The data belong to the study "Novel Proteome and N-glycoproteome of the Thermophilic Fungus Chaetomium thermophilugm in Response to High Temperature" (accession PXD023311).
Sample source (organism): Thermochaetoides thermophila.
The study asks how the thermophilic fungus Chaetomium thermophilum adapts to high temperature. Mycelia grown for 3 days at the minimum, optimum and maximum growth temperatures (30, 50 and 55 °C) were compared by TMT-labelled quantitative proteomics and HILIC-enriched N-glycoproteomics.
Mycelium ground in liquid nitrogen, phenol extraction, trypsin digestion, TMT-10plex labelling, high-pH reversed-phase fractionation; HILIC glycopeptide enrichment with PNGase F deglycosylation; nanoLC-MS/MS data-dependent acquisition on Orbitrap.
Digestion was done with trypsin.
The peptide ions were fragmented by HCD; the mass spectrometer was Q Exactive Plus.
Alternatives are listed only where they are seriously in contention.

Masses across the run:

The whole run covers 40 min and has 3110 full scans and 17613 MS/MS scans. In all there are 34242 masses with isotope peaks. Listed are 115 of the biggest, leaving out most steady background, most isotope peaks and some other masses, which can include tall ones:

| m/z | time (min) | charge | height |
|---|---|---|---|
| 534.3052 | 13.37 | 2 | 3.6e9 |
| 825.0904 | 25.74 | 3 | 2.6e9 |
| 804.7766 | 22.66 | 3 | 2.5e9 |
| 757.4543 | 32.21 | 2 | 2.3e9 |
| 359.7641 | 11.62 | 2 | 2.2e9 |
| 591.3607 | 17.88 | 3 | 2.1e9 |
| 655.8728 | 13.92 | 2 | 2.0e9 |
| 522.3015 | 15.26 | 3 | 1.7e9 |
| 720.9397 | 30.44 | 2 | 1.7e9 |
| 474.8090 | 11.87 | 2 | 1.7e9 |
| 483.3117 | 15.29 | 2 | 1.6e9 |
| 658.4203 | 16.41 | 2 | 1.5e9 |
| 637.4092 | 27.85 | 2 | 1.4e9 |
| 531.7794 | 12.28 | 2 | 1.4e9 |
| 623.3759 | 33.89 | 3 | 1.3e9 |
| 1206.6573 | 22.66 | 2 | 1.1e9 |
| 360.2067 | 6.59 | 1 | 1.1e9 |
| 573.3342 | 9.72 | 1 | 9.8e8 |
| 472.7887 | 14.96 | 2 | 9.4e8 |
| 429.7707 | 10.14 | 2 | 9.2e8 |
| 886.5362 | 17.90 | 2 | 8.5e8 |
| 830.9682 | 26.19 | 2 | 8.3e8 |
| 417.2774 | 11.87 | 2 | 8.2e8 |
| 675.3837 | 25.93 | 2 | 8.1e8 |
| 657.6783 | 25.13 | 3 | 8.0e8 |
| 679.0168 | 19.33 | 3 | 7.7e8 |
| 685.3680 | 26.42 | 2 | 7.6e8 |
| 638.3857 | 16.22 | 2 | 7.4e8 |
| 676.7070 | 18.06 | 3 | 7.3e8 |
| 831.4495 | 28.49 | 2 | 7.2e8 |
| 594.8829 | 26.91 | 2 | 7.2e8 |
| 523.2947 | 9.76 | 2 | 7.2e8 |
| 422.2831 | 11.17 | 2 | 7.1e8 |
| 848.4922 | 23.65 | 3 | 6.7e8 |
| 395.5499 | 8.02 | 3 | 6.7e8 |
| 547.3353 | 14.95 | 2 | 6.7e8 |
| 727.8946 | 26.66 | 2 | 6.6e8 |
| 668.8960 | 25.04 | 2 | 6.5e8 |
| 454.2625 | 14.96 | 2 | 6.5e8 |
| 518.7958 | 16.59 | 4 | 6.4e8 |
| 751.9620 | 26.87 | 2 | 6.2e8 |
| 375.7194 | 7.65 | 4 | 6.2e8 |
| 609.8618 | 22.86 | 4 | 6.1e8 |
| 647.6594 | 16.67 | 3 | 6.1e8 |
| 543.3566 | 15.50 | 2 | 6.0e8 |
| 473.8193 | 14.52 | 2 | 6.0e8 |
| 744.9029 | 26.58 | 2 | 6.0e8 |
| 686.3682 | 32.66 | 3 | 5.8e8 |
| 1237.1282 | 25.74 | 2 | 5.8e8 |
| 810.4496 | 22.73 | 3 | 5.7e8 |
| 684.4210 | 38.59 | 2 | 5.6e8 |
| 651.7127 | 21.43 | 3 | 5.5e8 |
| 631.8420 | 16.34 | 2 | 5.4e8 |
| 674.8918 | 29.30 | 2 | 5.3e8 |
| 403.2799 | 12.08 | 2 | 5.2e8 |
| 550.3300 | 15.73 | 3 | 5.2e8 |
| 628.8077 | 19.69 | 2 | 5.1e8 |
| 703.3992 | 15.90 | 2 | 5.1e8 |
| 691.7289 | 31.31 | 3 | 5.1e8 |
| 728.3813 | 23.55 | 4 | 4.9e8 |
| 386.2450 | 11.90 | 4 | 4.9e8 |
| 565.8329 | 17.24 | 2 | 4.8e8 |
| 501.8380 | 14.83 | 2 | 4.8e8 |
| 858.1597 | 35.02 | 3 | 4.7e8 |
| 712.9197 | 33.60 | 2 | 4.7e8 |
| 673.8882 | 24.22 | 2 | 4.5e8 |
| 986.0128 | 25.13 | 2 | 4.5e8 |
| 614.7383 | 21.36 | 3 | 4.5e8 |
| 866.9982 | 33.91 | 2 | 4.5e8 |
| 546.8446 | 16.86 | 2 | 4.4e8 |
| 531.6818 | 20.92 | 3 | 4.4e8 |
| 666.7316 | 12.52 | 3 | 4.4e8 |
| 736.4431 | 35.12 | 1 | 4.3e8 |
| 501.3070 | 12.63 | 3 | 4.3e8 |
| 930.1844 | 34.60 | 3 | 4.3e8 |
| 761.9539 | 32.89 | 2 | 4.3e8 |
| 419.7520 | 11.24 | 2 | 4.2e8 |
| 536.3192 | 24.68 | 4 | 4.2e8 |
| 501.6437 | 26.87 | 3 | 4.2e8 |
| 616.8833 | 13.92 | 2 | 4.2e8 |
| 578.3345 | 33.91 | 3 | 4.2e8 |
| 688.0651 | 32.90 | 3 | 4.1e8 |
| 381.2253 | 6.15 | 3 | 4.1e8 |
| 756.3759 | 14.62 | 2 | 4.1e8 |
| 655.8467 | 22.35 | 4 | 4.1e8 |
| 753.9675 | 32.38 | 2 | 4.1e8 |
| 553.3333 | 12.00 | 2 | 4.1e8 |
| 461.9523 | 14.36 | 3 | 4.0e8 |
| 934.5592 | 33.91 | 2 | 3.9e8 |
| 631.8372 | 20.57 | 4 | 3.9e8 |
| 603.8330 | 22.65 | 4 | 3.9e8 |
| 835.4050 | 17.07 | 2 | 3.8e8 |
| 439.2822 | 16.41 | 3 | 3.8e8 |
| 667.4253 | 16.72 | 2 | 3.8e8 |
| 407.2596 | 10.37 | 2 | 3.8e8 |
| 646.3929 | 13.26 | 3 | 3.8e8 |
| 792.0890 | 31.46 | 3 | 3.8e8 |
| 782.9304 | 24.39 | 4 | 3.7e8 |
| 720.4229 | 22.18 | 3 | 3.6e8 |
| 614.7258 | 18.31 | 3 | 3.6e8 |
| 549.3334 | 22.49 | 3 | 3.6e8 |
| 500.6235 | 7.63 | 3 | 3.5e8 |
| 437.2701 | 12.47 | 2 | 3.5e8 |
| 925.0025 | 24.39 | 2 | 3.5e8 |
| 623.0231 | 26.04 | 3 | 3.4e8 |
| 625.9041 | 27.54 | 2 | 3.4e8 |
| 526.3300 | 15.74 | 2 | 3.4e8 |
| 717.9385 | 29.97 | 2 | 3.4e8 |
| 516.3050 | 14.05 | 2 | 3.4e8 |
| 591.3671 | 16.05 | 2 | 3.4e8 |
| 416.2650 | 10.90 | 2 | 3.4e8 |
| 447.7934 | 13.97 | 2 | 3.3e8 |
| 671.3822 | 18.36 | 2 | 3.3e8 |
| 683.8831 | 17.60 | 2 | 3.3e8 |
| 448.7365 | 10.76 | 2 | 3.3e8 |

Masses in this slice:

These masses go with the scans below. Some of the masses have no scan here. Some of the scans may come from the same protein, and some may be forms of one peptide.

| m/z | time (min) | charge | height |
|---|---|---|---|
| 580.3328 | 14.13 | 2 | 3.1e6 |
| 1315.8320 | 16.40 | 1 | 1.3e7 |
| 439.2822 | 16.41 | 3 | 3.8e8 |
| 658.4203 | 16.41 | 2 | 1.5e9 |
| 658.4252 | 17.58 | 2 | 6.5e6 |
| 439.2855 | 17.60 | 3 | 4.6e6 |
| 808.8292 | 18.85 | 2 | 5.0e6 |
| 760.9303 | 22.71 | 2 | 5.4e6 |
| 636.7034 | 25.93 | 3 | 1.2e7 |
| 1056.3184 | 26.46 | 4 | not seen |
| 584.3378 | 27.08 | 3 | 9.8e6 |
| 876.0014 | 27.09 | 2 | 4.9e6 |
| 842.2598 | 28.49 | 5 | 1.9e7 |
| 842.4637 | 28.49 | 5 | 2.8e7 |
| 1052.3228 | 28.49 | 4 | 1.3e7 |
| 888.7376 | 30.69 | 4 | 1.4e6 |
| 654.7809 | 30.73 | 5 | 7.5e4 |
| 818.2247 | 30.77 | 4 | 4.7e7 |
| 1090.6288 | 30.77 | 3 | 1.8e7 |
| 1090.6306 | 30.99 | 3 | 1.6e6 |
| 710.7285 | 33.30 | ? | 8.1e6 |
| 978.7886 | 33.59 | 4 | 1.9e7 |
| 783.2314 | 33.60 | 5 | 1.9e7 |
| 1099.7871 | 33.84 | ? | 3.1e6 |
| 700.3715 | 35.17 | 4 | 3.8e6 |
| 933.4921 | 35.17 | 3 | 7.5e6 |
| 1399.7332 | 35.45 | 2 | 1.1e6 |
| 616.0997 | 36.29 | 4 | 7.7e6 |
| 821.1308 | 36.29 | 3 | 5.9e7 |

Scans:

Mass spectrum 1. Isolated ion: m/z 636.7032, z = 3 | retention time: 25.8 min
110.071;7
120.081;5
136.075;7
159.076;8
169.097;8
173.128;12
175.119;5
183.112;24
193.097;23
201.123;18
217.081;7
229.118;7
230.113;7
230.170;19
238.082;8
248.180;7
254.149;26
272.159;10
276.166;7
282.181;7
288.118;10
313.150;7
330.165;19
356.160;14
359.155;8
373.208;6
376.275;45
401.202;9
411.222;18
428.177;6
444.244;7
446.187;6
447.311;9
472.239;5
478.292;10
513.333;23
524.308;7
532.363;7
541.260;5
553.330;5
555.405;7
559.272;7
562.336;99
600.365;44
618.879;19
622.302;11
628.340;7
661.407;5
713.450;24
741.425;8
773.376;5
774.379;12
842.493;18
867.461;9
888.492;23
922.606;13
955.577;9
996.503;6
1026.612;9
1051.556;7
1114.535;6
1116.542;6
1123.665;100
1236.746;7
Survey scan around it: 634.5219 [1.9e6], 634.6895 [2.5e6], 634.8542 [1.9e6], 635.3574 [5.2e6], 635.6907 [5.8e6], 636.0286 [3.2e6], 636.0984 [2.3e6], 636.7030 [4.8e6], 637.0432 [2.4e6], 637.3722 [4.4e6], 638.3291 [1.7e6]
Fragment matches: 110.071 = Imm-H, 159.076 = internal SA, 169.097 = internal PA, 173.128 = a2, 183.112 = b2-H2O, 201.123 = b2, 217.081 = internal TD, 229.118 = internal DI, 230.113 = internal SAA, 230.170 = cleaved tag, 254.149 = b3-H2O, 272.159 = b3, 282.181 = internal IPA, 288.118 = internal ATD, 330.165 = internal TDI, 359.155 = internal AATD, 376.275 = y1, 401.202 = internal ATDI, 411.222 = internal PALE, 444.244 = b5, 478.292 = y6++, 513.333 = y2, 524.308 = internal PALEI, 541.260 = b6-H2O, 553.330 = y8-H2O++, 559.272 = b6, 562.336 = y8++, 600.365 = y3, 618.879 = y9++, 713.450 = y4, 842.493 = y5, 955.577 = y6, 1026.612 = y7, 1123.665 = y8, 1236.746 = y9
Call: ISAATDIIPALEISHK(tmt) (almost certain)

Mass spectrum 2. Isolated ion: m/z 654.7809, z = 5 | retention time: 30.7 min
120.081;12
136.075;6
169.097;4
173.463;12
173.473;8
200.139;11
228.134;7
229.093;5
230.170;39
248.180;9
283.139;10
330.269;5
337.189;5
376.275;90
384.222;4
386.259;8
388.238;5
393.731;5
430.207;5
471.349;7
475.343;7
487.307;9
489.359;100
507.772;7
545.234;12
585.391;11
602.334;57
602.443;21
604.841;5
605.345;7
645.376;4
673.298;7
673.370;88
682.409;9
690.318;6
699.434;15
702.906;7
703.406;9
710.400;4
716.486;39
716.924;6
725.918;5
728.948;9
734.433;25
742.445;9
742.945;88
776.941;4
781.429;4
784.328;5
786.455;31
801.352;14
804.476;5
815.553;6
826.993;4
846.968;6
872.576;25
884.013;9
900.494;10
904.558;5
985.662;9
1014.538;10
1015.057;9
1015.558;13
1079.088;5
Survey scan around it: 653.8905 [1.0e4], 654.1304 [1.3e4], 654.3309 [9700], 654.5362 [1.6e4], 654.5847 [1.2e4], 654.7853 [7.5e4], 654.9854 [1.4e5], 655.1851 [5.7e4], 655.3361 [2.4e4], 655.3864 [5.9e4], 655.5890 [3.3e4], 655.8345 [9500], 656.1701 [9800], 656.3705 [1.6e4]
Fragment matches: 120.081 = Imm-F, 169.097 = internal PA, 200.139 = internal LN-CO, 228.134 = internal LN, 229.093 = internal NN, 230.170 = cleaved tag, 283.139 = internal PAN, 376.275 = y1, 384.222 = internal LGVN, 388.238 = b2, 430.207 = internal PANF, 471.349 = y2-H2O, 487.307 = b3, 489.359 = y2, 545.234 = internal PANFD, 585.391 = internal NLK(tmt), 602.334 = b4, 602.443 = y3, 645.376 = a5, 673.370 = b5, 699.434 = internal NNLK(tmt), 716.486 = y4, 734.433 = b10-NH3++, 742.945 = b10++, 786.455 = b6, 815.553 = y5, 826.993 = b12++, 872.576 = y6, 884.013 = b13++, 900.494 = b7, 985.662 = y7, 1014.538 = b8, 1015.057 = b15++, 1015.558 = b15++ 13C, 1079.088 = b16++
Call: (tmt)-ASVN(deam)ALNNLK(tmt)PANFDQQLGVNIIK(tmt) (almost certain)

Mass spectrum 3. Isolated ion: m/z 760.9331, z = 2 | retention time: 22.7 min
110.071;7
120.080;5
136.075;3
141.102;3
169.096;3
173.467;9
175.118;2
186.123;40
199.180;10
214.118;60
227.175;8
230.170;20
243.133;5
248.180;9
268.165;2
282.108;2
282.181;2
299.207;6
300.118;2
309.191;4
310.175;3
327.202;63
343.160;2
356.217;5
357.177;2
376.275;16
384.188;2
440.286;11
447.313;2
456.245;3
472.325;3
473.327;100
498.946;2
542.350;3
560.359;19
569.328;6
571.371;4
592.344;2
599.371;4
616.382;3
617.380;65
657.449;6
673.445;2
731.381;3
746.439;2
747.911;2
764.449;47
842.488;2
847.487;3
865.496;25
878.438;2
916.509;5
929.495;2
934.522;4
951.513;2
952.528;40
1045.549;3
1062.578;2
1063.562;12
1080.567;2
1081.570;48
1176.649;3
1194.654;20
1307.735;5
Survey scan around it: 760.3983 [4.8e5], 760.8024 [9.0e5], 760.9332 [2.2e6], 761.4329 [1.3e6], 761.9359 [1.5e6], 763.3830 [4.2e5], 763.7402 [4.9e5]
Fragment matches: 120.080 = Imm-F, 186.123 = a2, 199.180 = internal LI-CO, 214.118 = b2, 227.175 = internal LI, 230.170 = cleaved tag, 243.133 = internal IE, 299.207 = a3, 309.191 = b3-H2O, 310.175 = b3-NH3, 327.202 = b3, 356.217 = internal LIE, 376.275 = y1, 440.286 = b4, 473.327 = y2, 542.350 = y3-H2O, 560.359 = y3, 569.328 = b5, 599.371 = y4-H2O, 617.380 = y4, 746.439 = y5-H2O, 764.449 = y5, 847.487 = y6-H2O, 865.496 = y6, 934.522 = y7-H2O, 952.528 = y7, 1063.562 = y8-H2O, 1081.570 = y8, 1176.649 = y9-H2O, 1194.654 = y9, 1307.735 = y10
Call: NVLIESTFGSPK(tmt) (highly likely)

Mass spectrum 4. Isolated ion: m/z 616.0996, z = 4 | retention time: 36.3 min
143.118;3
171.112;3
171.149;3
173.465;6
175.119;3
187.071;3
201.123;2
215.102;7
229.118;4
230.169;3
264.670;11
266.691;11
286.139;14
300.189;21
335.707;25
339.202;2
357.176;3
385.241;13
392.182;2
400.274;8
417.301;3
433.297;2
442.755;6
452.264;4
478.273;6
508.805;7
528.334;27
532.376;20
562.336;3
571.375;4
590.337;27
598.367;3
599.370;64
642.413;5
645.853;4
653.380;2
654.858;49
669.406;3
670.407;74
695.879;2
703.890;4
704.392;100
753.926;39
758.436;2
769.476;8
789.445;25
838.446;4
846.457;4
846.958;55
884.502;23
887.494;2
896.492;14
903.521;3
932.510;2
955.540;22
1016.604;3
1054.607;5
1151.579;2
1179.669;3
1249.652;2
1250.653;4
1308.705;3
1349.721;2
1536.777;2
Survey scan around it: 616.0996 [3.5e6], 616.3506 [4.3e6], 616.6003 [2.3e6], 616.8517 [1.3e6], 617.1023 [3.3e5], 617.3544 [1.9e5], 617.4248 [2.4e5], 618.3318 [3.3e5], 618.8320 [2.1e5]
Fragment matches: 143.118 = internal AV-CO, 171.112 = internal AV, 175.119 = y1, 187.071 = internal DA, 201.123 = internal VE-CO, 215.102 = internal VD, 229.118 = internal VE, 230.169 = cleaved tag, 266.691 = y2++, 286.139 = internal AVD, 357.176 = internal AAVD, 392.182 = internal VEY, 400.274 = b2, 452.264 = y5++, 508.805 = y6++, 528.334 = b3, 532.376 = y2, 571.375 = a4, 590.337 = y7++, 599.370 = b4, 642.413 = a5, 645.853 = y8-H2O++, 653.380 = b5-NH3, 654.858 = y8++, 670.407 = b5, 695.879 = y9-NH3++, 704.392 = y9++, 753.926 = y10++, 758.436 = y4-NH3, 769.476 = b6, 789.445 = y11++, 838.446 = y12-NH3++, 846.958 = y12++, 884.502 = b7, 887.494 = y13-H2O++, 896.492 = y13++, 903.521 = y5, 955.540 = b8, 1016.604 = y6, 1054.607 = b9, 1179.669 = y7, 1308.705 = y8
Call: (tmt)-GIQAAVDAVVEYLQQN(deam)K(tmt)R (almost certain)

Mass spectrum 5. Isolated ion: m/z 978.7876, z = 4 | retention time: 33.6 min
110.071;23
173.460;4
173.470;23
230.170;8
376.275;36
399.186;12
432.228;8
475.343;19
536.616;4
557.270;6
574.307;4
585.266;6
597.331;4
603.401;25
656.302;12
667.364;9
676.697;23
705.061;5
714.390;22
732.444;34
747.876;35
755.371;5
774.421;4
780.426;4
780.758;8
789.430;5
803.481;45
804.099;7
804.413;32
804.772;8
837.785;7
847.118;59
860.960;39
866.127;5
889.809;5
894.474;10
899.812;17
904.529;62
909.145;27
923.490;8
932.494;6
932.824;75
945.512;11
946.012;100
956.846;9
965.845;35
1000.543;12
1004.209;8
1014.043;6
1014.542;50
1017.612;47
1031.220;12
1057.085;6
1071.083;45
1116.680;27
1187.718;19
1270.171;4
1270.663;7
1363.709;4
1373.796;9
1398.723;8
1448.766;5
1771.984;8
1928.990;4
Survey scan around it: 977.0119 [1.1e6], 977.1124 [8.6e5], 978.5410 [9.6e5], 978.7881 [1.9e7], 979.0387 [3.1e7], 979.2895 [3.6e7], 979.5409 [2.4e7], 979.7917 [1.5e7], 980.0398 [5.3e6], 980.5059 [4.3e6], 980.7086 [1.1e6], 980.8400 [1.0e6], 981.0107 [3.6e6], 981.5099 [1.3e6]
Fragment matches: 110.071 = Imm-H, 230.170 = cleaved tag, 376.275 = y1, 399.186 = internal PTAE, 432.228 = b2, 475.343 = y2, 585.266 = internal PTAEW, 597.331 = b7++, 603.401 = y3, 656.302 = internal PTAEWA, 676.697 = b15+++, 714.390 = b16+++, 732.444 = y4, 747.876 = b10++, 780.426 = b18+++, 780.758 = b18+++ 13C, 803.481 = y5, 804.099 = b19+++, 804.413 = b11++, 847.118 = b20+++, 860.960 = b12++, 904.529 = y6, 909.145 = b21+++, 932.824 = b22+++, 946.012 = b14++, 965.845 = b23+++, 1014.542 = b15++, 1017.612 = y7, 1071.083 = b16++, 1116.680 = y8, 1187.718 = y9, 1270.171 = b20++, 1270.663 = b20++ 13C, 1373.796 = y10, 1398.723 = b22++, 1771.984 = y14
Call: (tmt)-SDAEGFK(tmt)EGDLIVAHLPTAEWAVLTAEQVK(tmt) (almost certain)

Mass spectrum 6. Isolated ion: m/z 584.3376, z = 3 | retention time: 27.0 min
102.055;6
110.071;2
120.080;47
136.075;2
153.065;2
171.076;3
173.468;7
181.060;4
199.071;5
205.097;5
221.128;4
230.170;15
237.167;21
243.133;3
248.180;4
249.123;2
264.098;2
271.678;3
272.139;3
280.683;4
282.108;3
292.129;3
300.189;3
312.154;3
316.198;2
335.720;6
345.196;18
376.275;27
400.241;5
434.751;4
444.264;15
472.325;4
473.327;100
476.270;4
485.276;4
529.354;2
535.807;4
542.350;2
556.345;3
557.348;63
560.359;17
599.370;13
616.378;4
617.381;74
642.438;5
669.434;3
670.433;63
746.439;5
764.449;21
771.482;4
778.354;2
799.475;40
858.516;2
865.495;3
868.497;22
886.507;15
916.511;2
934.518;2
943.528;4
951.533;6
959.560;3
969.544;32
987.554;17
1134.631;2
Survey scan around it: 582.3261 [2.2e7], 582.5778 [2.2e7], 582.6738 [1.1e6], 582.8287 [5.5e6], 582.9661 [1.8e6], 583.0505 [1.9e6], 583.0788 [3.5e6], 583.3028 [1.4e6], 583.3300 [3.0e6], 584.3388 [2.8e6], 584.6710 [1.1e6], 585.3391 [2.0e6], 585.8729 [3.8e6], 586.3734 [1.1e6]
Against scan 3, this peptide measures about 230.14 Da heavier. The peaks in common include that scan's y1, y2, y3, y4, y5 and y6. Shifted by that mass: scan 3's b2 to 444.264, b3 to 557.348, b4 to 670.433, b5 to 799.475.
Fragment matches: 102.055 = Imm-E, 120.080 = Imm-F, 205.097 = internal FG, 221.128 = internal TF-CO, 230.170 = cleaved tag, 237.167 = y2++, 243.133 = internal IE, 249.123 = internal TF, 271.678 = y3-H2O++, 280.683 = y3++, 292.129 = internal FGS, 300.189 = y4-H2O++, 345.196 = b1, 376.275 = y1, 444.264 = b2, 473.327 = y2, 529.354 = a3, 542.350 = y3-H2O, 557.348 = b3, 560.359 = y3, 599.370 = y4-H2O, 617.381 = y4, 642.438 = a4, 670.433 = b4, 746.439 = y5-H2O, 764.449 = y5, 771.482 = a5, 799.475 = b5, 858.516 = a6, 865.495 = y6, 868.497 = b6-H2O, 886.507 = b6, 934.518 = y7-H2O, 959.560 = a7, 969.544 = b7-H2O, 987.554 = b7, 1134.631 = b8
Call: (tmt)-N(deam)VLIESTFGSPK(tmt) (almost certain)

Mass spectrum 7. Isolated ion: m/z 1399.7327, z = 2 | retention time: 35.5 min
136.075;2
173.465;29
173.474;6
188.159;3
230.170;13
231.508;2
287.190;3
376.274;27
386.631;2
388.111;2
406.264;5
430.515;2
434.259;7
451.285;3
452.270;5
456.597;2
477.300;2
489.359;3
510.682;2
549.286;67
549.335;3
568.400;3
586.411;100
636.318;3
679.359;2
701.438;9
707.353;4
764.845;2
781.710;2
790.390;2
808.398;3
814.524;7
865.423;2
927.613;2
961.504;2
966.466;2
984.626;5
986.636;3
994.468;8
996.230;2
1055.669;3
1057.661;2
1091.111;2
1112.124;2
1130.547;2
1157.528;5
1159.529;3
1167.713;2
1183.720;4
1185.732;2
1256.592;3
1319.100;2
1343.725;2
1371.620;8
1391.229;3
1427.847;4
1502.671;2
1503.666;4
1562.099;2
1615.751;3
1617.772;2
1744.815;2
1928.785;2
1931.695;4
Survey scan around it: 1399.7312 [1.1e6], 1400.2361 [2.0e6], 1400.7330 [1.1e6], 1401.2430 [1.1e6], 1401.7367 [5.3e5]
Fragment matches: 136.075 = Imm-Y, 230.170 = cleaved tag, 287.190 = b1, 376.274 = y1, 406.264 = a2, 434.259 = b2, 489.359 = y2, 549.286 = b3, 568.400 = y3-H2O, 586.411 = y3, 636.318 = b4, 679.359 = a5, 701.438 = y4, 707.353 = b5, 790.390 = b6-H2O, 808.398 = b6, 814.524 = y5, 865.423 = b7, 927.613 = y6, 966.466 = a8, 984.626 = y7, 994.468 = b8, 1055.669 = y8, 1157.528 = b9, 1183.720 = y9, 1256.592 = b10, 1371.620 = b11, 1391.229 = precursor-NH3++, 1427.847 = y11, 1502.671 = b12, 1615.751 = b13
Call: (tmt)-GFN(deam)SATGEYVDMIQAGILDPLK(tmt) (almost certain)

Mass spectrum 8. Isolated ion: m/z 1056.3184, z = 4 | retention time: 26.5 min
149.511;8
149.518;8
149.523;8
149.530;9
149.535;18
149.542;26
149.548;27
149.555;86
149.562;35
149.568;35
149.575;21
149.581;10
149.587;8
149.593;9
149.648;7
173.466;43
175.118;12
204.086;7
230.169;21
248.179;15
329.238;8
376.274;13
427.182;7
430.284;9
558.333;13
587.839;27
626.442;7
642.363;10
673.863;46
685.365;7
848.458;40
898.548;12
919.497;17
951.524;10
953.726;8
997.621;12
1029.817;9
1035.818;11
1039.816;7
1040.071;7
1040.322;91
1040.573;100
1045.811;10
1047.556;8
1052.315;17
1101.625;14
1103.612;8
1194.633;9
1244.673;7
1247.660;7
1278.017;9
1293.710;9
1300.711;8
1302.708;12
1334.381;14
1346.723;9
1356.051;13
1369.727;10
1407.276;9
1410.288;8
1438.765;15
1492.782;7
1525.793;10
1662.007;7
Fragment matches: 175.118 = y1, 230.169 = cleaved tag, 329.238 = b1, 430.284 = b2, 558.333 = y5, 587.839 = y9++, 642.363 = b4, 673.863 = y11++, 951.524 = y16++, 1040.322 = precursor-CH4SO++++, 1040.573 = precursor-CH4SO++++ 13C, 1103.612 = b17++, 1293.710 = y20-H2O++, 1302.708 = y20++, 1346.723 = y11, 1438.765 = b23++
Call: (tmt)-VTPDM(ox)LGSTGSITITK(tmt)EDTIILN(deam)GDGSK(tmt)DAIAQR (highly likely)

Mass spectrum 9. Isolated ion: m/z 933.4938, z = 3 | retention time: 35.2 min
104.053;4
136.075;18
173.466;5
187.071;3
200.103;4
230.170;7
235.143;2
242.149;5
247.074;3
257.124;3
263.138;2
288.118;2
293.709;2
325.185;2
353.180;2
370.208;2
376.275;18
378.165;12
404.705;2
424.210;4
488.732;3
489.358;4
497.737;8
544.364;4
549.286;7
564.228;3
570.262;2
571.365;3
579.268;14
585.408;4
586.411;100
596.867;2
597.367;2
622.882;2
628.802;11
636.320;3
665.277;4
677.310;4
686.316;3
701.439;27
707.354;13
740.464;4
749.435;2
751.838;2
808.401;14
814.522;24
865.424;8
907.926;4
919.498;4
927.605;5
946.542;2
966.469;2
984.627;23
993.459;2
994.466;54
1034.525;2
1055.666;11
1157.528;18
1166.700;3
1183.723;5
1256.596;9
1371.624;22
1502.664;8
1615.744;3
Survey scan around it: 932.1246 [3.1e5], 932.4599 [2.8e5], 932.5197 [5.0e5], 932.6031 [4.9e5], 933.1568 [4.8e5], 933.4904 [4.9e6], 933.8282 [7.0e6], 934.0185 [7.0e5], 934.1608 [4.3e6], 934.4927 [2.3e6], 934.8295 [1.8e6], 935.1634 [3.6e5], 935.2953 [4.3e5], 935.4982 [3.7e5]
Same neutral mass as scan 7, in a different charge state and at about the same time. The peaks in common include that scan's y2, y3, y4, y5, y6, y7, y8 and y9.
Fragment matches: 104.053 = Imm-M, 136.075 = Imm-Y, 187.071 = internal GE, 200.103 = internal QA, 230.170 = cleaved tag, 235.143 = internal YV-CO, 242.149 = internal IQ, 247.074 = internal DM, 257.124 = internal QAG, 263.138 = internal YV, 288.118 = internal TGE, 293.709 = y3++, 370.208 = internal IQAG, 376.275 = y1, 378.165 = internal YVD, 489.358 = y2, 549.286 = b3, 586.411 = y3, 636.320 = b4, 701.439 = y4, 707.354 = b5, 808.401 = b6, 814.522 = y5, 865.424 = b7, 927.605 = y6, 966.469 = a8, 984.627 = y7, 994.466 = b8, 1055.666 = y8, 1157.528 = b9, 1166.700 = y9-NH3, 1183.723 = y9, 1256.596 = b10, 1371.624 = b11, 1502.664 = b12, 1615.744 = b13
Call: (tmt)-GFN(deam)SATGEYVDMIQAGILDPLK(tmt) (highly likely)

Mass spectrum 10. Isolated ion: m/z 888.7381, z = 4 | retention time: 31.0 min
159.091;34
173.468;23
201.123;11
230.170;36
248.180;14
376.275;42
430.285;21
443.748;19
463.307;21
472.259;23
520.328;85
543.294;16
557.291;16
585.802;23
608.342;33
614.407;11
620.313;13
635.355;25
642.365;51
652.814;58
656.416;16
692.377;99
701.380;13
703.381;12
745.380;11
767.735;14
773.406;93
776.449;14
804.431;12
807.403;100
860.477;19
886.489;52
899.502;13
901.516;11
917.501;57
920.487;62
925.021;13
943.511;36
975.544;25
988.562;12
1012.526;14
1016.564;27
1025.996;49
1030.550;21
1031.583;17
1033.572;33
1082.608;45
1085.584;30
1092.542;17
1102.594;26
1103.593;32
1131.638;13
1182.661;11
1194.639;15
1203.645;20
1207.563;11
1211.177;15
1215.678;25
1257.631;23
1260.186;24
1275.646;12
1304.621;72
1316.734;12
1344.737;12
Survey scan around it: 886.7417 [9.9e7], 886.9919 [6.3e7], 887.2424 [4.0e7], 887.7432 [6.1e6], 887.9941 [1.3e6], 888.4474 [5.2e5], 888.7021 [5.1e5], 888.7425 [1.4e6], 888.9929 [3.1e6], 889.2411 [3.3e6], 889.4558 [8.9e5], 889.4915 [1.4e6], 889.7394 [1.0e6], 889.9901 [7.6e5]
Fragment matches: 201.123 = internal SI, 230.170 = cleaved tag, 376.275 = y1, 430.285 = b2, 463.307 = y2, 520.328 = y3, 635.355 = y4, 642.365 = b4, 692.377 = y5, 703.381 = internal TK(tmt)ED, 773.406 = b5, 807.403 = y6, 886.489 = b6, 920.487 = y7, 925.021 = y13++, 943.511 = b7, 975.544 = y14++, 1012.526 = b8-H2O, 1030.550 = b8, 1033.572 = y8, 1082.608 = y16++, 1182.661 = y18++, 1194.639 = b19-H2O++, 1203.645 = b19++, 1211.177 = y19++, 1257.631 = b11-H2O, 1260.186 = b20++, 1275.646 = b11, 1316.734 = b21++
Call: (tmt)-VTPDMLGSTGSITITK(tmt)EDTIILN(deam)GDGSK(tmt) (almost certain)

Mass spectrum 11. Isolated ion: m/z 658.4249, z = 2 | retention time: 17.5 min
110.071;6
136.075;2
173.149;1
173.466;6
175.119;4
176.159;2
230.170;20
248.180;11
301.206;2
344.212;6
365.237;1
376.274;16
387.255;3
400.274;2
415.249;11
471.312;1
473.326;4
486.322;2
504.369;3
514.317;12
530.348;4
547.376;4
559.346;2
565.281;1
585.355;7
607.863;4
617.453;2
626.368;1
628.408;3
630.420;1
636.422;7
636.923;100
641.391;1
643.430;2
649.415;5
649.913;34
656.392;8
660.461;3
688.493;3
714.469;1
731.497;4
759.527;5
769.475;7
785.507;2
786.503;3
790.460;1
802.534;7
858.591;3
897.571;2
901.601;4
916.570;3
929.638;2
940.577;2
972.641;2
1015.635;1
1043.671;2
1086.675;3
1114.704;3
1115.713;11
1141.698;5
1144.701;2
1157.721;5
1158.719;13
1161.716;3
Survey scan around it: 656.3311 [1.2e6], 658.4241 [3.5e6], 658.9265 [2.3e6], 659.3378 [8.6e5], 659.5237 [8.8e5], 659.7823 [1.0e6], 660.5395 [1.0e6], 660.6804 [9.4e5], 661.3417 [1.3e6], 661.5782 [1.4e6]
Fragment matches: 230.170 = cleaved tag, 301.206 = b1, 376.274 = y1, 400.274 = b2, 471.312 = b3, 473.326 = y2, 530.348 = y3, 643.430 = y4, 649.415 = precursor-H2O++, 649.913 = precursor-NH3++, 916.570 = y7, 940.577 = b8, 1015.635 = y8
Call: (tmt)-AVATTLGPK(tmt) (highly likely)

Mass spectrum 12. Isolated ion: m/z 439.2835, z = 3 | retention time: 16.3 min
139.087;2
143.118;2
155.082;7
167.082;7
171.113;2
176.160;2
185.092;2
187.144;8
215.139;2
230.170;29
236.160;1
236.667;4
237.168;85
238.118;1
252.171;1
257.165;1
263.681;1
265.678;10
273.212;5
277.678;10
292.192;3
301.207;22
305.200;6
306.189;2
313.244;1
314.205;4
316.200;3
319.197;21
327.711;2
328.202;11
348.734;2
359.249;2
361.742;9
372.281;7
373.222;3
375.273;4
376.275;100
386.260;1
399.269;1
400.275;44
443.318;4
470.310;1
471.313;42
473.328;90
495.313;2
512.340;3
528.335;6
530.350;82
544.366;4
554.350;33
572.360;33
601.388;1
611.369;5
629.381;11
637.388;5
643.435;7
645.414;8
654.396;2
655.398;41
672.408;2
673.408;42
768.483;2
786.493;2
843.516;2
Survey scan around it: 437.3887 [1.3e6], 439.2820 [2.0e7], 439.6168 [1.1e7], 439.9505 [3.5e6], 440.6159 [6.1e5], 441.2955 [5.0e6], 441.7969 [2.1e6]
Same neutral mass as scan 11, in a different charge state. The peaks in common include that scan's b1, b2, b3, y1, y2, y3 and y4.
Fragment matches: 143.118 = internal VA-CO, 155.082 = internal GP, 171.113 = internal VA, 187.144 = internal TL-CO, 215.139 = internal TL, 230.170 = cleaved tag, 237.168 = y2++, 257.165 = y3-NH3++, 265.678 = y3++, 273.212 = a1, 301.207 = b1, 359.249 = y1-NH3, 372.281 = a2, 376.275 = y1, 400.275 = b2, 443.318 = a3, 471.313 = b3, 473.328 = y2, 512.340 = y3-H2O, 530.350 = y3, 544.366 = a4, 554.350 = b4-H2O, 572.360 = b4, 643.435 = y4, 645.414 = a5, 655.398 = b5-H2O, 673.408 = b5, 768.483 = b6-H2O, 786.493 = b6, 843.516 = b7
Call: (tmt)-AVATTLGPK(tmt) (almost certain)

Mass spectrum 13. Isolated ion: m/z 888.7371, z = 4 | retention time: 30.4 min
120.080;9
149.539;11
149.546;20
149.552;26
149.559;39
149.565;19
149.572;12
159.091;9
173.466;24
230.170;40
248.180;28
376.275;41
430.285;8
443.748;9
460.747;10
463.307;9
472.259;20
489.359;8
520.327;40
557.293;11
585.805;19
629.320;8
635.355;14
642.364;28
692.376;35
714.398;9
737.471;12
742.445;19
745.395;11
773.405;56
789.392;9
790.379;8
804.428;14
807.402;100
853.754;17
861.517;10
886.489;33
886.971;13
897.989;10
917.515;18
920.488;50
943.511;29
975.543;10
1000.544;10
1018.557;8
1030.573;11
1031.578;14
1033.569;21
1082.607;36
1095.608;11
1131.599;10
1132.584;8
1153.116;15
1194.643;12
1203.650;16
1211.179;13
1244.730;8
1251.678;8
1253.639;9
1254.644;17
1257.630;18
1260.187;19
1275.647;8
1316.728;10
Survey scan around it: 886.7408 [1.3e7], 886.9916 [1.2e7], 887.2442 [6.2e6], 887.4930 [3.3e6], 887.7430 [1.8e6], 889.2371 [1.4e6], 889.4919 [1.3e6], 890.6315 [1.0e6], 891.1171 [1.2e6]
The same precursor as scan 10. Shared peaks include scan 10's y4, y5, y6, y7, y8, y14++, y16++ and y19++.
Fragment matches: 230.170 = cleaved tag, 376.275 = y1, 430.285 = b2, 460.747 = y7++, 463.307 = y2, 520.327 = y3, 635.355 = y4, 642.364 = b4, 692.376 = y5, 773.405 = b5, 789.392 = y6-H2O, 790.379 = y6-NH3, 807.402 = y6, 886.489 = b6, 920.488 = y7, 943.511 = b7, 975.543 = y14++, 1033.569 = y8, 1082.607 = y16++, 1095.608 = b17++, 1131.599 = b9, 1153.116 = b18++, 1194.643 = b19-H2O++, 1203.650 = b19++, 1211.179 = y19++, 1251.678 = b20-NH3++, 1257.630 = b11-H2O, 1260.187 = b20++, 1275.647 = b11, 1316.728 = b21++
Call: (tmt)-VTPDMLGSTGSITITK(tmt)EDTIILN(deam)GDGSK(tmt) (almost certain)

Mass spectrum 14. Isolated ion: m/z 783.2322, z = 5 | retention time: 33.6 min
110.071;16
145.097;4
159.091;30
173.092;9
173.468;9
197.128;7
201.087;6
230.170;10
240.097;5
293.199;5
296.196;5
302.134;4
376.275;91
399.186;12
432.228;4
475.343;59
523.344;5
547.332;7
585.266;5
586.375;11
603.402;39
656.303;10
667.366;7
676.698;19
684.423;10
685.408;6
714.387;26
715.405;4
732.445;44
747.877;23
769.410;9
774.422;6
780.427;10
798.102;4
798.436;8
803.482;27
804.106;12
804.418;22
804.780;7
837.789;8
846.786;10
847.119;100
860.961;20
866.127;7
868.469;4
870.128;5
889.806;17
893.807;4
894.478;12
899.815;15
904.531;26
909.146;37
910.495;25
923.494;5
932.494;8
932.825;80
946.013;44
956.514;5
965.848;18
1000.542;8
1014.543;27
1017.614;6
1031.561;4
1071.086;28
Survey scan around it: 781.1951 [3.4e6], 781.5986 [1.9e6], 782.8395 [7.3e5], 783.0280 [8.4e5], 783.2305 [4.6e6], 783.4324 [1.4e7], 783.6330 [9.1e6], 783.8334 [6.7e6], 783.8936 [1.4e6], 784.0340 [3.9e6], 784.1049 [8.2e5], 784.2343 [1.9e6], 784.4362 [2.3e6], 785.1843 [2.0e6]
The same neutral mass as scan 5, in a different charge state and at about the same time. Recurring here: that scan's b23+++, y1, y2, y3, y4, y5, y6 and y7.
Fragment matches: 110.071 = Imm-H, 145.097 = internal TA-CO, 159.091 = Imm-W, 173.092 = internal TA, 201.087 = internal AE, 230.170 = cleaved tag, 302.134 = internal TAE, 376.275 = y1, 399.186 = internal PTAE, 432.228 = b2, 475.343 = y2, 585.266 = internal PTAEW, 586.375 = y3-NH3, 603.402 = y3, 656.303 = internal PTAEWA, 676.698 = b15+++, 714.387 = b16+++, 732.445 = y4, 747.877 = b10++, 780.427 = b18+++, 803.482 = y5, 804.106 = b19+++, 804.418 = b11++, 847.119 = b20+++, 860.961 = b12++, 904.531 = y6, 909.146 = b21+++, 910.495 = b13++, 932.825 = b22+++, 946.013 = b14++, 965.848 = b23+++, 1014.543 = b15++, 1017.614 = y7, 1071.086 = b16++
Call: (tmt)-SDAEGFK(tmt)EGDLIVAHLPTAEWAVLTAEQVK(tmt) (almost certain)

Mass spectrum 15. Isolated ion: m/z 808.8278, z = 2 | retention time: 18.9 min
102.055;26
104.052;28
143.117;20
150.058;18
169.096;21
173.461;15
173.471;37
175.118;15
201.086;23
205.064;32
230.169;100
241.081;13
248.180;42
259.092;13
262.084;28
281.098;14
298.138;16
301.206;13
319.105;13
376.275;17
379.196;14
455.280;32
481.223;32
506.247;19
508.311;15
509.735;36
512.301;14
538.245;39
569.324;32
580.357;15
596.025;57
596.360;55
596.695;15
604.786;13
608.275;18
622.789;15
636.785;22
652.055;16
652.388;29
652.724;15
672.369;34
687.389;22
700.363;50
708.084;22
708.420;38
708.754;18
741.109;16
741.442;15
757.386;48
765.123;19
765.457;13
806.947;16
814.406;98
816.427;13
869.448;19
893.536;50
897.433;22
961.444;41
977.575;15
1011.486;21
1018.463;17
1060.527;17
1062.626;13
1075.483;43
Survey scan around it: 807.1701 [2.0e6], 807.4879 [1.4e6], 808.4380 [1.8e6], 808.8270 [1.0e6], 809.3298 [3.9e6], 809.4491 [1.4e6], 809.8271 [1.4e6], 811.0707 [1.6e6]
Fragment matches: 104.052 = Imm-M, 150.058 = y1, 230.169 = cleaved tag, 262.084 = internal GGM(ox), 281.098 = y2, 319.105 = internal GGM(ox)G, 455.280 = b3, 512.301 = b4, 569.324 = b5, 672.369 = a6, 700.363 = b6, 757.386 = b7, 814.406 = b8, 961.444 = b9, 1011.486 = b11-CH4SO, 1018.463 = b10, 1075.483 = b11
Call: (tmt)-GPAGGMGGM(ox)GGM(ox)GGMM (highly likely) / (tmt)-GPAGGMGGM(ox)GGMGGM(ox)M (less likely)
The site of the modification is ambiguous.

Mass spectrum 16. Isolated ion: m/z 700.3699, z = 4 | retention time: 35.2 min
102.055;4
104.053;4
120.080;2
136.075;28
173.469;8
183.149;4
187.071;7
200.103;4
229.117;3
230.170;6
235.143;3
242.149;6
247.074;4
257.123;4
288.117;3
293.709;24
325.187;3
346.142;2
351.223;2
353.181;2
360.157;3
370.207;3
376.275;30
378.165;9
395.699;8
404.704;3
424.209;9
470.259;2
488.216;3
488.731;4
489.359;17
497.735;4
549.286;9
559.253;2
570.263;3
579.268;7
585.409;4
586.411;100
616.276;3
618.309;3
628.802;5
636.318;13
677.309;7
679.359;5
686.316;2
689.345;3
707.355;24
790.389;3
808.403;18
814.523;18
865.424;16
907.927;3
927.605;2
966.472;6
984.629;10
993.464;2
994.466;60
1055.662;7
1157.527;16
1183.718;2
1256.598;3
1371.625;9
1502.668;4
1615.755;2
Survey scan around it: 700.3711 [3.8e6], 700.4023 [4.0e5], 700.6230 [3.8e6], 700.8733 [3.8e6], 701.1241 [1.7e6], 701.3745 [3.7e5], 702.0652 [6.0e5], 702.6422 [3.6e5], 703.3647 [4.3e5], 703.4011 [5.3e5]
The same neutral mass as scan 7, at another charge and at about the same time. The peaks in common include that scan's y1, y2, y3, y5, y6, y7, y8 and y9.
Fragment matches: 102.055 = Imm-E, 104.053 = Imm-M, 120.080 = Imm-F, 136.075 = Imm-Y, 187.071 = internal GE, 200.103 = internal QA, 229.117 = internal LD, 230.170 = cleaved tag, 242.149 = internal IQ, 247.074 = internal DM, 257.123 = internal QAG, 288.117 = internal TGE, 293.709 = y3++, 346.142 = internal VDM, 351.223 = y4++, 360.157 = internal DMI, 370.207 = internal IQAG, 376.275 = y1, 378.165 = internal YVD, 488.216 = internal DMIQ, 489.359 = y2, 549.286 = b3, 586.411 = y3, 618.309 = b4-H2O, 636.318 = b4, 679.359 = a5, 689.345 = b5-H2O, 707.355 = b5, 790.389 = b6-H2O, 808.403 = b6, 814.523 = y5, 865.424 = b7, 927.605 = y6, 966.472 = a8, 984.629 = y7, 994.466 = b8, 1055.662 = y8, 1157.527 = b9, 1183.718 = y9, 1256.598 = b10, 1371.625 = b11, 1502.668 = b12, 1615.755 = b13
Call: (tmt)-GFN(deam)SATGEYVDMIQAGILDPLK(tmt) (highly likely)

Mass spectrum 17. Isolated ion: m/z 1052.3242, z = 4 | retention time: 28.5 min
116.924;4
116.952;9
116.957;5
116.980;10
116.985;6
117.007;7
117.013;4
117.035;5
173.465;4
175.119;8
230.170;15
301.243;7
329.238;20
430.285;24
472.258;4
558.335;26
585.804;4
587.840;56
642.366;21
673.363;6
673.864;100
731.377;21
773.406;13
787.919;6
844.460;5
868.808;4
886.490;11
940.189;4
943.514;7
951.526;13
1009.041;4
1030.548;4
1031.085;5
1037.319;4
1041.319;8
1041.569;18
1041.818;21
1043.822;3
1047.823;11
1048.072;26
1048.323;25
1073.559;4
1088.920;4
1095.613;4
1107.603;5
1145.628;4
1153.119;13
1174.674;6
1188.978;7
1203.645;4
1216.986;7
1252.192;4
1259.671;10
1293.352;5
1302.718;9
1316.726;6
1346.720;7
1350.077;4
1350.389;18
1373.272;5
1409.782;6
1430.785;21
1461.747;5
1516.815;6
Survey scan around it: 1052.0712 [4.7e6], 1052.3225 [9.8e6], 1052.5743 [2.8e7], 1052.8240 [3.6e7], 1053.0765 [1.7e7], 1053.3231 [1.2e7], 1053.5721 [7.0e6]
Against scan 8, this peptide measures about 15.98 Da lighter. The peaks in common include scan 8's b4, y1, y5, y9++, y11, y11++, y16++ and y20++. Moved by the same mass, divided by the ion's charge: scan 8's b17++ to 1095.613, b23++ to 1430.785.
Fragment matches: 175.119 = y1, 230.170 = cleaved tag, 301.243 = a1, 329.238 = b1, 430.285 = b2, 558.335 = y5, 587.840 = y9++, 642.366 = b4, 673.363 = y6, 673.864 = y11++, 731.377 = y12++, 773.406 = b5, 787.919 = y13++, 844.460 = y14++, 868.808 = y20+++, 886.490 = b6, 940.189 = y22+++, 943.514 = b7, 951.526 = y16++, 1009.041 = y17++, 1030.548 = b8, 1031.085 = b16++, 1047.823 = precursor-H2O++++, 1048.072 = precursor-NH3++++, 1048.323 = precursor-NH3++++ 13C, 1073.559 = y18++, 1095.613 = b17++, 1107.603 = y28+++, 1153.119 = b18++, 1174.674 = y9, 1188.978 = y30+++, 1203.645 = b19++, 1216.986 = b29+++, 1252.192 = y19++, 1259.671 = y32+++, 1293.352 = y33+++, 1302.718 = y20++, 1316.726 = b21++, 1346.720 = y11, 1373.272 = b22++, 1409.782 = y22++, 1430.785 = b23++, 1461.747 = y12, 1516.815 = b25++
Call: (tmt)-VTPDMLGSTGSITITK(tmt)EDTIILN(deam)GDGSK(tmt)DAIAQR (almost certain)

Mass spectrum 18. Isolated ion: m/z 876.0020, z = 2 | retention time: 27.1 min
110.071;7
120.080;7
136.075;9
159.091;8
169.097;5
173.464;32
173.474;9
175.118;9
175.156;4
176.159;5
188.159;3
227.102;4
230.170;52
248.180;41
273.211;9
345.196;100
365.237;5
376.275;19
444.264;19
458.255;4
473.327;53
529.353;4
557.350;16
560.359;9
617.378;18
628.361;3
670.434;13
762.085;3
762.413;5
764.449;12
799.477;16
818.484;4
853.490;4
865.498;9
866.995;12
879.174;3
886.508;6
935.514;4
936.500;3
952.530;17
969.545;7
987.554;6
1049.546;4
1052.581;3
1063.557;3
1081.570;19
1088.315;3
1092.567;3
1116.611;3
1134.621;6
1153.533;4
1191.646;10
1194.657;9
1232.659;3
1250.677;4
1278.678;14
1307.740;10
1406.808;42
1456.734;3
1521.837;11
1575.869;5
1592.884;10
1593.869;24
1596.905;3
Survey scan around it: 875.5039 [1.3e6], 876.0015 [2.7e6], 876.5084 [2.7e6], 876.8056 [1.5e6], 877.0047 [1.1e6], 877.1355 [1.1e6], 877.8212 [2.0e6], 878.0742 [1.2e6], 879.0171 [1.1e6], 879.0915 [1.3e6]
The same neutral mass as scan 6, in a different charge state and at about the same time. The peaks in common include that scan's b7, b8, y1, y2, y3, y4, y5 and y6.
Fragment matches: 120.080 = Imm-F, 230.170 = cleaved tag, 345.196 = b1, 376.275 = y1, 444.264 = b2, 473.327 = y2, 529.353 = a3, 557.350 = b3, 560.359 = y3, 617.378 = y4, 670.434 = b4, 764.449 = y5, 799.477 = b5, 865.498 = y6, 866.995 = precursor-H2O++, 886.508 = b6, 952.530 = y7, 969.545 = b7-H2O, 987.554 = b7, 1063.557 = y8-H2O, 1081.570 = y8, 1116.611 = b8-H2O, 1134.621 = b8, 1191.646 = b9, 1194.657 = y9, 1250.677 = a10, 1278.678 = b10, 1307.740 = y10, 1406.808 = y11
Call: (tmt)-N(deam)VLIESTFGSPK(tmt) (almost certain)

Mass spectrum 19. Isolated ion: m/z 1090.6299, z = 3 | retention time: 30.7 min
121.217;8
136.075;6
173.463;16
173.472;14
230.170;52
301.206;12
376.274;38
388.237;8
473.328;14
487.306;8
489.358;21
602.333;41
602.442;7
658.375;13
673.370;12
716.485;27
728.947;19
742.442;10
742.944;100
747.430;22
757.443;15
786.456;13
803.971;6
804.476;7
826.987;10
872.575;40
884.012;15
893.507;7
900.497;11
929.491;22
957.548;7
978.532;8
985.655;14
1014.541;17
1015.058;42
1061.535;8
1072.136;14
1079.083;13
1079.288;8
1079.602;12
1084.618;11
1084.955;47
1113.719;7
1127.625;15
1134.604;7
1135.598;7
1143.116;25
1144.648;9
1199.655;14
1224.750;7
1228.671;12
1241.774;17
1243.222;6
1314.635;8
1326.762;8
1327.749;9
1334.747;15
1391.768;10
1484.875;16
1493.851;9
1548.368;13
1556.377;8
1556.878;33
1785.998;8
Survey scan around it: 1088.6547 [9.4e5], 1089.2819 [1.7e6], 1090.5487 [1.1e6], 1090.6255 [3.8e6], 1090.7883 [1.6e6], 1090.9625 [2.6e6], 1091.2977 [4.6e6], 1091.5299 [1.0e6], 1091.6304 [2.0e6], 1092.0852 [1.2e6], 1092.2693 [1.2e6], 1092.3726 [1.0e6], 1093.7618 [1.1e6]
Same neutral mass as scan 2, at another charge and at about the same time. Recurring here: scan 2's b15++, b16++, y1, y2, y3, y4, y6 and y7.
Fragment matches: 230.170 = cleaved tag, 301.206 = b1, 376.274 = y1, 388.237 = b2, 487.306 = b3, 489.358 = y2, 602.333 = b4, 602.442 = y3, 673.370 = b5, 716.485 = y4, 742.944 = b10++, 786.456 = b6, 826.987 = b12++, 872.575 = y6, 884.012 = b13++, 893.507 = y14++, 900.497 = b7, 957.548 = b14++, 985.655 = y7, 1014.541 = b8, 1015.058 = b15++, 1072.136 = y15++, 1079.083 = b16++, 1084.618 = precursor-H2O+++, 1084.955 = precursor-NH3+++, 1113.719 = y8, 1127.625 = b9, 1134.604 = b17-NH3++, 1143.116 = b17++, 1199.655 = b18++, 1224.750 = y9-NH3, 1241.774 = y9, 1484.875 = b10, 1785.998 = y14
Call: (tmt)-ASVN(deam)ALNNLK(tmt)PANFDQQLGVNIIK(tmt) (almost certain)

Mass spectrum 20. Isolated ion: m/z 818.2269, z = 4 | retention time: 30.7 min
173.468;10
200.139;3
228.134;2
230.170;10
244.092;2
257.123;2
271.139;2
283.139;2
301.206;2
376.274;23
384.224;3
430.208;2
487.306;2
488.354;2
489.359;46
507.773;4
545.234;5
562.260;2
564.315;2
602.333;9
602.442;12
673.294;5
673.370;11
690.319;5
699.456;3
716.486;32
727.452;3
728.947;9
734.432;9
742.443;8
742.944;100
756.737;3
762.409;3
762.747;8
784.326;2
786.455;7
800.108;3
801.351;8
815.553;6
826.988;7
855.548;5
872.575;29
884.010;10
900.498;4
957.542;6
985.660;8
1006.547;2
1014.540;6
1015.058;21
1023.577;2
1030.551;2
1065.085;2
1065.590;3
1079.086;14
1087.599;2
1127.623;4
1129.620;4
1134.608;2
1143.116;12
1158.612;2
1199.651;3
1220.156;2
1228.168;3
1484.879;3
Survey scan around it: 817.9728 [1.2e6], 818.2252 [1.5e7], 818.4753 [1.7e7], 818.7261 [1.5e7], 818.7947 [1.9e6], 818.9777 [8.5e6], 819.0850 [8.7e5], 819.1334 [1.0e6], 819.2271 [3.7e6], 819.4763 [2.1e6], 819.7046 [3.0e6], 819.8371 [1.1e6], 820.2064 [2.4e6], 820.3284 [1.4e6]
Same neutral mass as scan 2, in a different charge state and at about the same time. Recurring here: that scan's b16++, y1, y2, y3, y4, y5, y6 and y7.
Fragment matches: 200.139 = internal LN-CO, 228.134 = internal LN, 230.170 = cleaved tag, 244.092 = internal DQ, 257.123 = internal QQ, 271.139 = internal GVN, 283.139 = internal PAN, 301.206 = b1, 376.274 = y1, 384.224 = internal LGVN, 430.208 = internal PANF, 487.306 = b3, 489.359 = y2, 545.234 = internal PANFD, 602.333 = b4, 602.442 = y3, 673.294 = internal PANFDQ, 673.370 = b5, 699.456 = y4-NH3, 716.486 = y4, 734.432 = b10-NH3++, 742.944 = b10++, 786.455 = b6, 815.553 = y5, 826.988 = b12++, 855.548 = y6-NH3, 872.575 = y6, 884.010 = b13++, 900.498 = b7, 957.542 = b14++, 985.660 = y7, 1006.547 = b15-NH3++, 1014.540 = b8, 1015.058 = b15++, 1079.086 = b16++, 1127.623 = b9, 1134.608 = b17-NH3++, 1143.116 = b17++, 1199.651 = b18++, 1228.168 = b19++, 1484.879 = b10
Call: (tmt)-ASVN(deam)ALNNLK(tmt)PANFDQQLGVNIIK(tmt) (almost certain)

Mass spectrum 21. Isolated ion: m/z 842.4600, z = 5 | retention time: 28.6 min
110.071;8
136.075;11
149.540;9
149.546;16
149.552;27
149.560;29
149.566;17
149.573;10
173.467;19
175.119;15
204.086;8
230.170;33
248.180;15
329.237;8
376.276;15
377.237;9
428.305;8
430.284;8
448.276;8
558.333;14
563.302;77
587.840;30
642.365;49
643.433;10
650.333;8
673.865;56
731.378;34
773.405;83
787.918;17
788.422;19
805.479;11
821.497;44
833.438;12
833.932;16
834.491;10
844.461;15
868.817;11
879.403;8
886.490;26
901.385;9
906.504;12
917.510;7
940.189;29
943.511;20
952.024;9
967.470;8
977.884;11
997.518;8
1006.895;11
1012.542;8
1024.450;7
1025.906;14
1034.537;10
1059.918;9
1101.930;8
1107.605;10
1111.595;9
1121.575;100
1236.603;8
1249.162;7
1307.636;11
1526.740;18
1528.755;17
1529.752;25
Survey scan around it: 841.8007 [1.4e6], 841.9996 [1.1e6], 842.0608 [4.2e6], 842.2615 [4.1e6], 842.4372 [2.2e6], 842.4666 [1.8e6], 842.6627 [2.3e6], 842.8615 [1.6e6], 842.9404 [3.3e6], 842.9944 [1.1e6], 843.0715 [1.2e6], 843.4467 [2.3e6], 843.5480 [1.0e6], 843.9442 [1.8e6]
Fragment matches: 175.119 = y1, 230.170 = cleaved tag, 329.237 = b1, 430.284 = b2, 558.333 = y5, 587.840 = y9++, 642.365 = b4, 673.865 = y11++, 731.378 = y12++, 773.405 = b5, 787.918 = y13++, 788.422 = y13++ 13C, 844.461 = y14++, 868.817 = y20+++, 886.490 = b6, 906.504 = y21+++, 940.189 = y22+++, 943.511 = b7, 977.884 = y23+++, 1006.895 = y24+++, 1025.906 = y25+++, 1107.605 = y28+++
Call: (tmt)-VTPDMLGSTGSITITK(tmt)EDTIILN(deam)GDGSK(tmt)DAIAQR isolated at M+2 (highly likely)

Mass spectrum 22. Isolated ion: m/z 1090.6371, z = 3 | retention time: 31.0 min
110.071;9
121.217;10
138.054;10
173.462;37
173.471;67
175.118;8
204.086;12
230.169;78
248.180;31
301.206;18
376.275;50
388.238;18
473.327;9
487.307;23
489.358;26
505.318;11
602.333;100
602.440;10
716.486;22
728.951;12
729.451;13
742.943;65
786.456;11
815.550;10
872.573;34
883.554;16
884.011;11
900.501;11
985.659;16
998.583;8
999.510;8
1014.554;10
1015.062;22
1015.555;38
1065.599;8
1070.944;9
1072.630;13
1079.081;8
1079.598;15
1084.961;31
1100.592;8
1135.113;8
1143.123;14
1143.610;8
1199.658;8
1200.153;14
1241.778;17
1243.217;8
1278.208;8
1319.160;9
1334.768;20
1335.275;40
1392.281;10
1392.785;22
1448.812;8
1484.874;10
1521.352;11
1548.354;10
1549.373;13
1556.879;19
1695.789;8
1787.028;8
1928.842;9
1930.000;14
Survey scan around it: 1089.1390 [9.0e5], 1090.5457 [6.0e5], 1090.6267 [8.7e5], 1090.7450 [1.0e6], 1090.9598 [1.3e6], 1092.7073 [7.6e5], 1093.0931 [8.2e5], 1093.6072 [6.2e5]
The same neutral mass as scan 20, in a different charge state and at about the same time. The peaks in common include scan 20's b18++, y1, y2, y3, y4, y5, y6 and y7.
Fragment matches: 230.169 = cleaved tag, 301.206 = b1, 376.275 = y1, 388.238 = b2, 487.307 = b3, 489.358 = y2, 602.333 = b4, 602.440 = y3, 716.486 = y4, 742.943 = b10++, 786.456 = b6, 815.550 = y5, 872.573 = y6, 884.011 = b13++, 900.501 = b7, 985.659 = y7, 1014.554 = b8, 1015.062 = b15++, 1015.555 = b15++ 13C, 1079.081 = b16++, 1084.961 = precursor-NH3+++, 1143.123 = b17++, 1199.658 = b18++, 1200.153 = b18++ 13C, 1241.778 = y9, 1334.768 = y20++, 1335.275 = y20++ 13C, 1392.281 = y21++, 1392.785 = y21++ 13C, 1484.874 = b10
Call: (tmt)-ASVN(deam)ALNNLK(tmt)PANFDQQLGVNIIK(tmt) (highly likely)

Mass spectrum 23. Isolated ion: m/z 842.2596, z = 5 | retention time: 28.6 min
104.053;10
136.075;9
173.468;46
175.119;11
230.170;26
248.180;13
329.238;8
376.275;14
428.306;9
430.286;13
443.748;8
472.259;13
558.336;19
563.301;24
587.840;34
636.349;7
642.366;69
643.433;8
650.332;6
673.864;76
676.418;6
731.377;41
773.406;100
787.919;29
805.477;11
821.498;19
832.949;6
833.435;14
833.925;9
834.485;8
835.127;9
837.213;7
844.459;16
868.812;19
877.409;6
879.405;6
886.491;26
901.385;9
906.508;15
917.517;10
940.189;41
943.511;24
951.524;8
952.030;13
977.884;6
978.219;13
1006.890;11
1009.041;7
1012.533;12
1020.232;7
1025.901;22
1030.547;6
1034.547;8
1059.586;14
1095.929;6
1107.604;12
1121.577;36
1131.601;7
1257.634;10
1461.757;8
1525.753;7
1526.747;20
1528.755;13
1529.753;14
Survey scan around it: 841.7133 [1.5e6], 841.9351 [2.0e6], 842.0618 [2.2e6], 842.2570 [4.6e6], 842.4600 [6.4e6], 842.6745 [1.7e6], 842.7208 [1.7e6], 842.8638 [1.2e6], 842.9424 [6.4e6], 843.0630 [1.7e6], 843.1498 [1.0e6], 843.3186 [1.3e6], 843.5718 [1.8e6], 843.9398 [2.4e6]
Fragment matches: 104.053 = Imm-M, 175.119 = y1, 230.170 = cleaved tag, 329.238 = b1, 430.286 = b2, 558.336 = y5, 587.840 = y9++, 636.349 = y10-H2O++, 642.366 = b4, 673.864 = y11++, 731.377 = y12++, 773.406 = b5, 787.919 = y13++, 835.127 = y19+++, 844.459 = y14++, 868.812 = y20+++, 886.491 = b6, 906.508 = y21+++, 940.189 = y22+++, 943.511 = b7, 951.524 = y16++, 952.030 = y16++ 13C, 977.884 = y23+++, 978.219 = y23+++ 13C, 1006.890 = y24+++, 1009.041 = y17++, 1012.533 = b8-H2O, 1025.901 = y25+++, 1030.547 = b8, 1059.586 = y26+++, 1107.604 = y28+++, 1131.601 = b9, 1257.634 = b11-H2O, 1461.757 = y12
Call: (tmt)-VTPDMLGSTGSITITK(tmt)EDTIILN(deam)GDGSK(tmt)DAIAQR isolated at M+1 (highly likely)

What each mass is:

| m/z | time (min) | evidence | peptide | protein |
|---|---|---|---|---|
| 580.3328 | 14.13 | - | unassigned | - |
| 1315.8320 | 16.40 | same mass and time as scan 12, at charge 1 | (tmt)-AVATTLGPK(tmt) | Mitochondrial heat shock protein 60-like protein (G0RYB3) |
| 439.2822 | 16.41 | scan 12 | (tmt)-AVATTLGPK(tmt) | Mitochondrial heat shock protein 60-like protein (G0RYB3) |
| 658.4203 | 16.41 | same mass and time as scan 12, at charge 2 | (tmt)-AVATTLGPK(tmt) | Mitochondrial heat shock protein 60-like protein (G0RYB3) |
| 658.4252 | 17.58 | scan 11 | (tmt)-AVATTLGPK(tmt) | Mitochondrial heat shock protein 60-like protein (G0RYB3) |
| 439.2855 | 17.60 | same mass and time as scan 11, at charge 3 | (tmt)-AVATTLGPK(tmt) | Mitochondrial heat shock protein 60-like protein (G0RYB3) |
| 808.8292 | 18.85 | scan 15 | (tmt)-GPAGGMGGM(ox)GGM(ox)GGMM (site uncertain) | Mitochondrial heat shock protein 60-like protein (G0RYB3) |
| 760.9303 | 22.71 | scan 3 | NVLIESTFGSPK(tmt) | Mitochondrial heat shock protein 60-like protein (G0RYB3) |
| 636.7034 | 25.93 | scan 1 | ISAATDIIPALEISHK(tmt) | Mitochondrial heat shock protein 60-like protein (G0RYB3) |
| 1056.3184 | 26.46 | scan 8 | (tmt)-VTPDM(ox)LGSTGSITITK(tmt)EDTIILN(deam)GDGSK(tmt)DAIAQR | Mitochondrial heat shock protein 60-like protein (G0RYB3) |
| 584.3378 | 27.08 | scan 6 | (tmt)-N(deam)VLIESTFGSPK(tmt) | Mitochondrial heat shock protein 60-like protein (G0RYB3) |
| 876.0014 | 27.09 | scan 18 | (tmt)-N(deam)VLIESTFGSPK(tmt) | Mitochondrial heat shock protein 60-like protein (G0RYB3) |
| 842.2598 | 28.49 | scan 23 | (tmt)-VTPDMLGSTGSITITK(tmt)EDTIILN(deam)GDGSK(tmt)DAIAQR isolated at M+1 | Mitochondrial heat shock protein 60-like protein (G0RYB3) |
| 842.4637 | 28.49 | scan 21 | (tmt)-VTPDMLGSTGSITITK(tmt)EDTIILN(deam)GDGSK(tmt)DAIAQR isolated at M+2 | Mitochondrial heat shock protein 60-like protein (G0RYB3) |
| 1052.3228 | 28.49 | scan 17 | (tmt)-VTPDMLGSTGSITITK(tmt)EDTIILN(deam)GDGSK(tmt)DAIAQR | Mitochondrial heat shock protein 60-like protein (G0RYB3) |
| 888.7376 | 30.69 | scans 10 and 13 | (tmt)-VTPDMLGSTGSITITK(tmt)EDTIILN(deam)GDGSK(tmt) | Mitochondrial heat shock protein 60-like protein (G0RYB3) |
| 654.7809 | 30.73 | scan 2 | (tmt)-ASVN(deam)ALNNLK(tmt)PANFDQQLGVNIIK(tmt) | Mitochondrial heat shock protein 60-like protein (G0RYB3) |
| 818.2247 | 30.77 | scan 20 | (tmt)-ASVN(deam)ALNNLK(tmt)PANFDQQLGVNIIK(tmt) | Mitochondrial heat shock protein 60-like protein (G0RYB3) |
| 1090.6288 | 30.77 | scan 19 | (tmt)-ASVN(deam)ALNNLK(tmt)PANFDQQLGVNIIK(tmt) | Mitochondrial heat shock protein 60-like protein (G0RYB3) |
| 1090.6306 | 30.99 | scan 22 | (tmt)-ASVN(deam)ALNNLK(tmt)PANFDQQLGVNIIK(tmt) | Mitochondrial heat shock protein 60-like protein (G0RYB3) |
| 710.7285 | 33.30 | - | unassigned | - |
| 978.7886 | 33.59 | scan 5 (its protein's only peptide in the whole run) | (tmt)-SDAEGFK(tmt)EGDLIVAHLPTAEWAVLTAEQVK(tmt) | Dehydrogenase FUB6 (G0SBA4) (rests on one peptide) |
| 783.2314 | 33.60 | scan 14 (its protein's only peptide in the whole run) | (tmt)-SDAEGFK(tmt)EGDLIVAHLPTAEWAVLTAEQVK(tmt) | Dehydrogenase FUB6 (G0SBA4) (rests on one peptide) |
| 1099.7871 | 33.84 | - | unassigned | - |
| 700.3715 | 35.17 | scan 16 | (tmt)-GFN(deam)SATGEYVDMIQAGILDPLK(tmt) | Mitochondrial heat shock protein 60-like protein (G0RYB3) |
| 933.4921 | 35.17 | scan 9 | (tmt)-GFN(deam)SATGEYVDMIQAGILDPLK(tmt) | Mitochondrial heat shock protein 60-like protein (G0RYB3) |
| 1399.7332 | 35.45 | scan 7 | (tmt)-GFN(deam)SATGEYVDMIQAGILDPLK(tmt) | Mitochondrial heat shock protein 60-like protein (G0RYB3) |
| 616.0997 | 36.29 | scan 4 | (tmt)-GIQAAVDAVVEYLQQN(deam)K(tmt)R | Mitochondrial heat shock protein 60-like protein (G0RYB3) |
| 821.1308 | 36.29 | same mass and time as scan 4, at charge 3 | (tmt)-GIQAAVDAVVEYLQQN(deam)K(tmt)R | Mitochondrial heat shock protein 60-like protein (G0RYB3) |

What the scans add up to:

- Scans 1, 2, 3, 4, 6, 7, 8, 9, 10, 11, 12, 13, 15, 16, 17, 18, 19, 20, 21, 22 and 23: 9 peptides of Mitochondrial heat shock protein 60-like protein (CTHT_0006080, G0RYB3, Chaetomium thermophilum). These scans cover residues 52-60, 63-74, 145-162, 253-268, 338-371, 449-472, 508-529 and 560-575 of its 575 residues.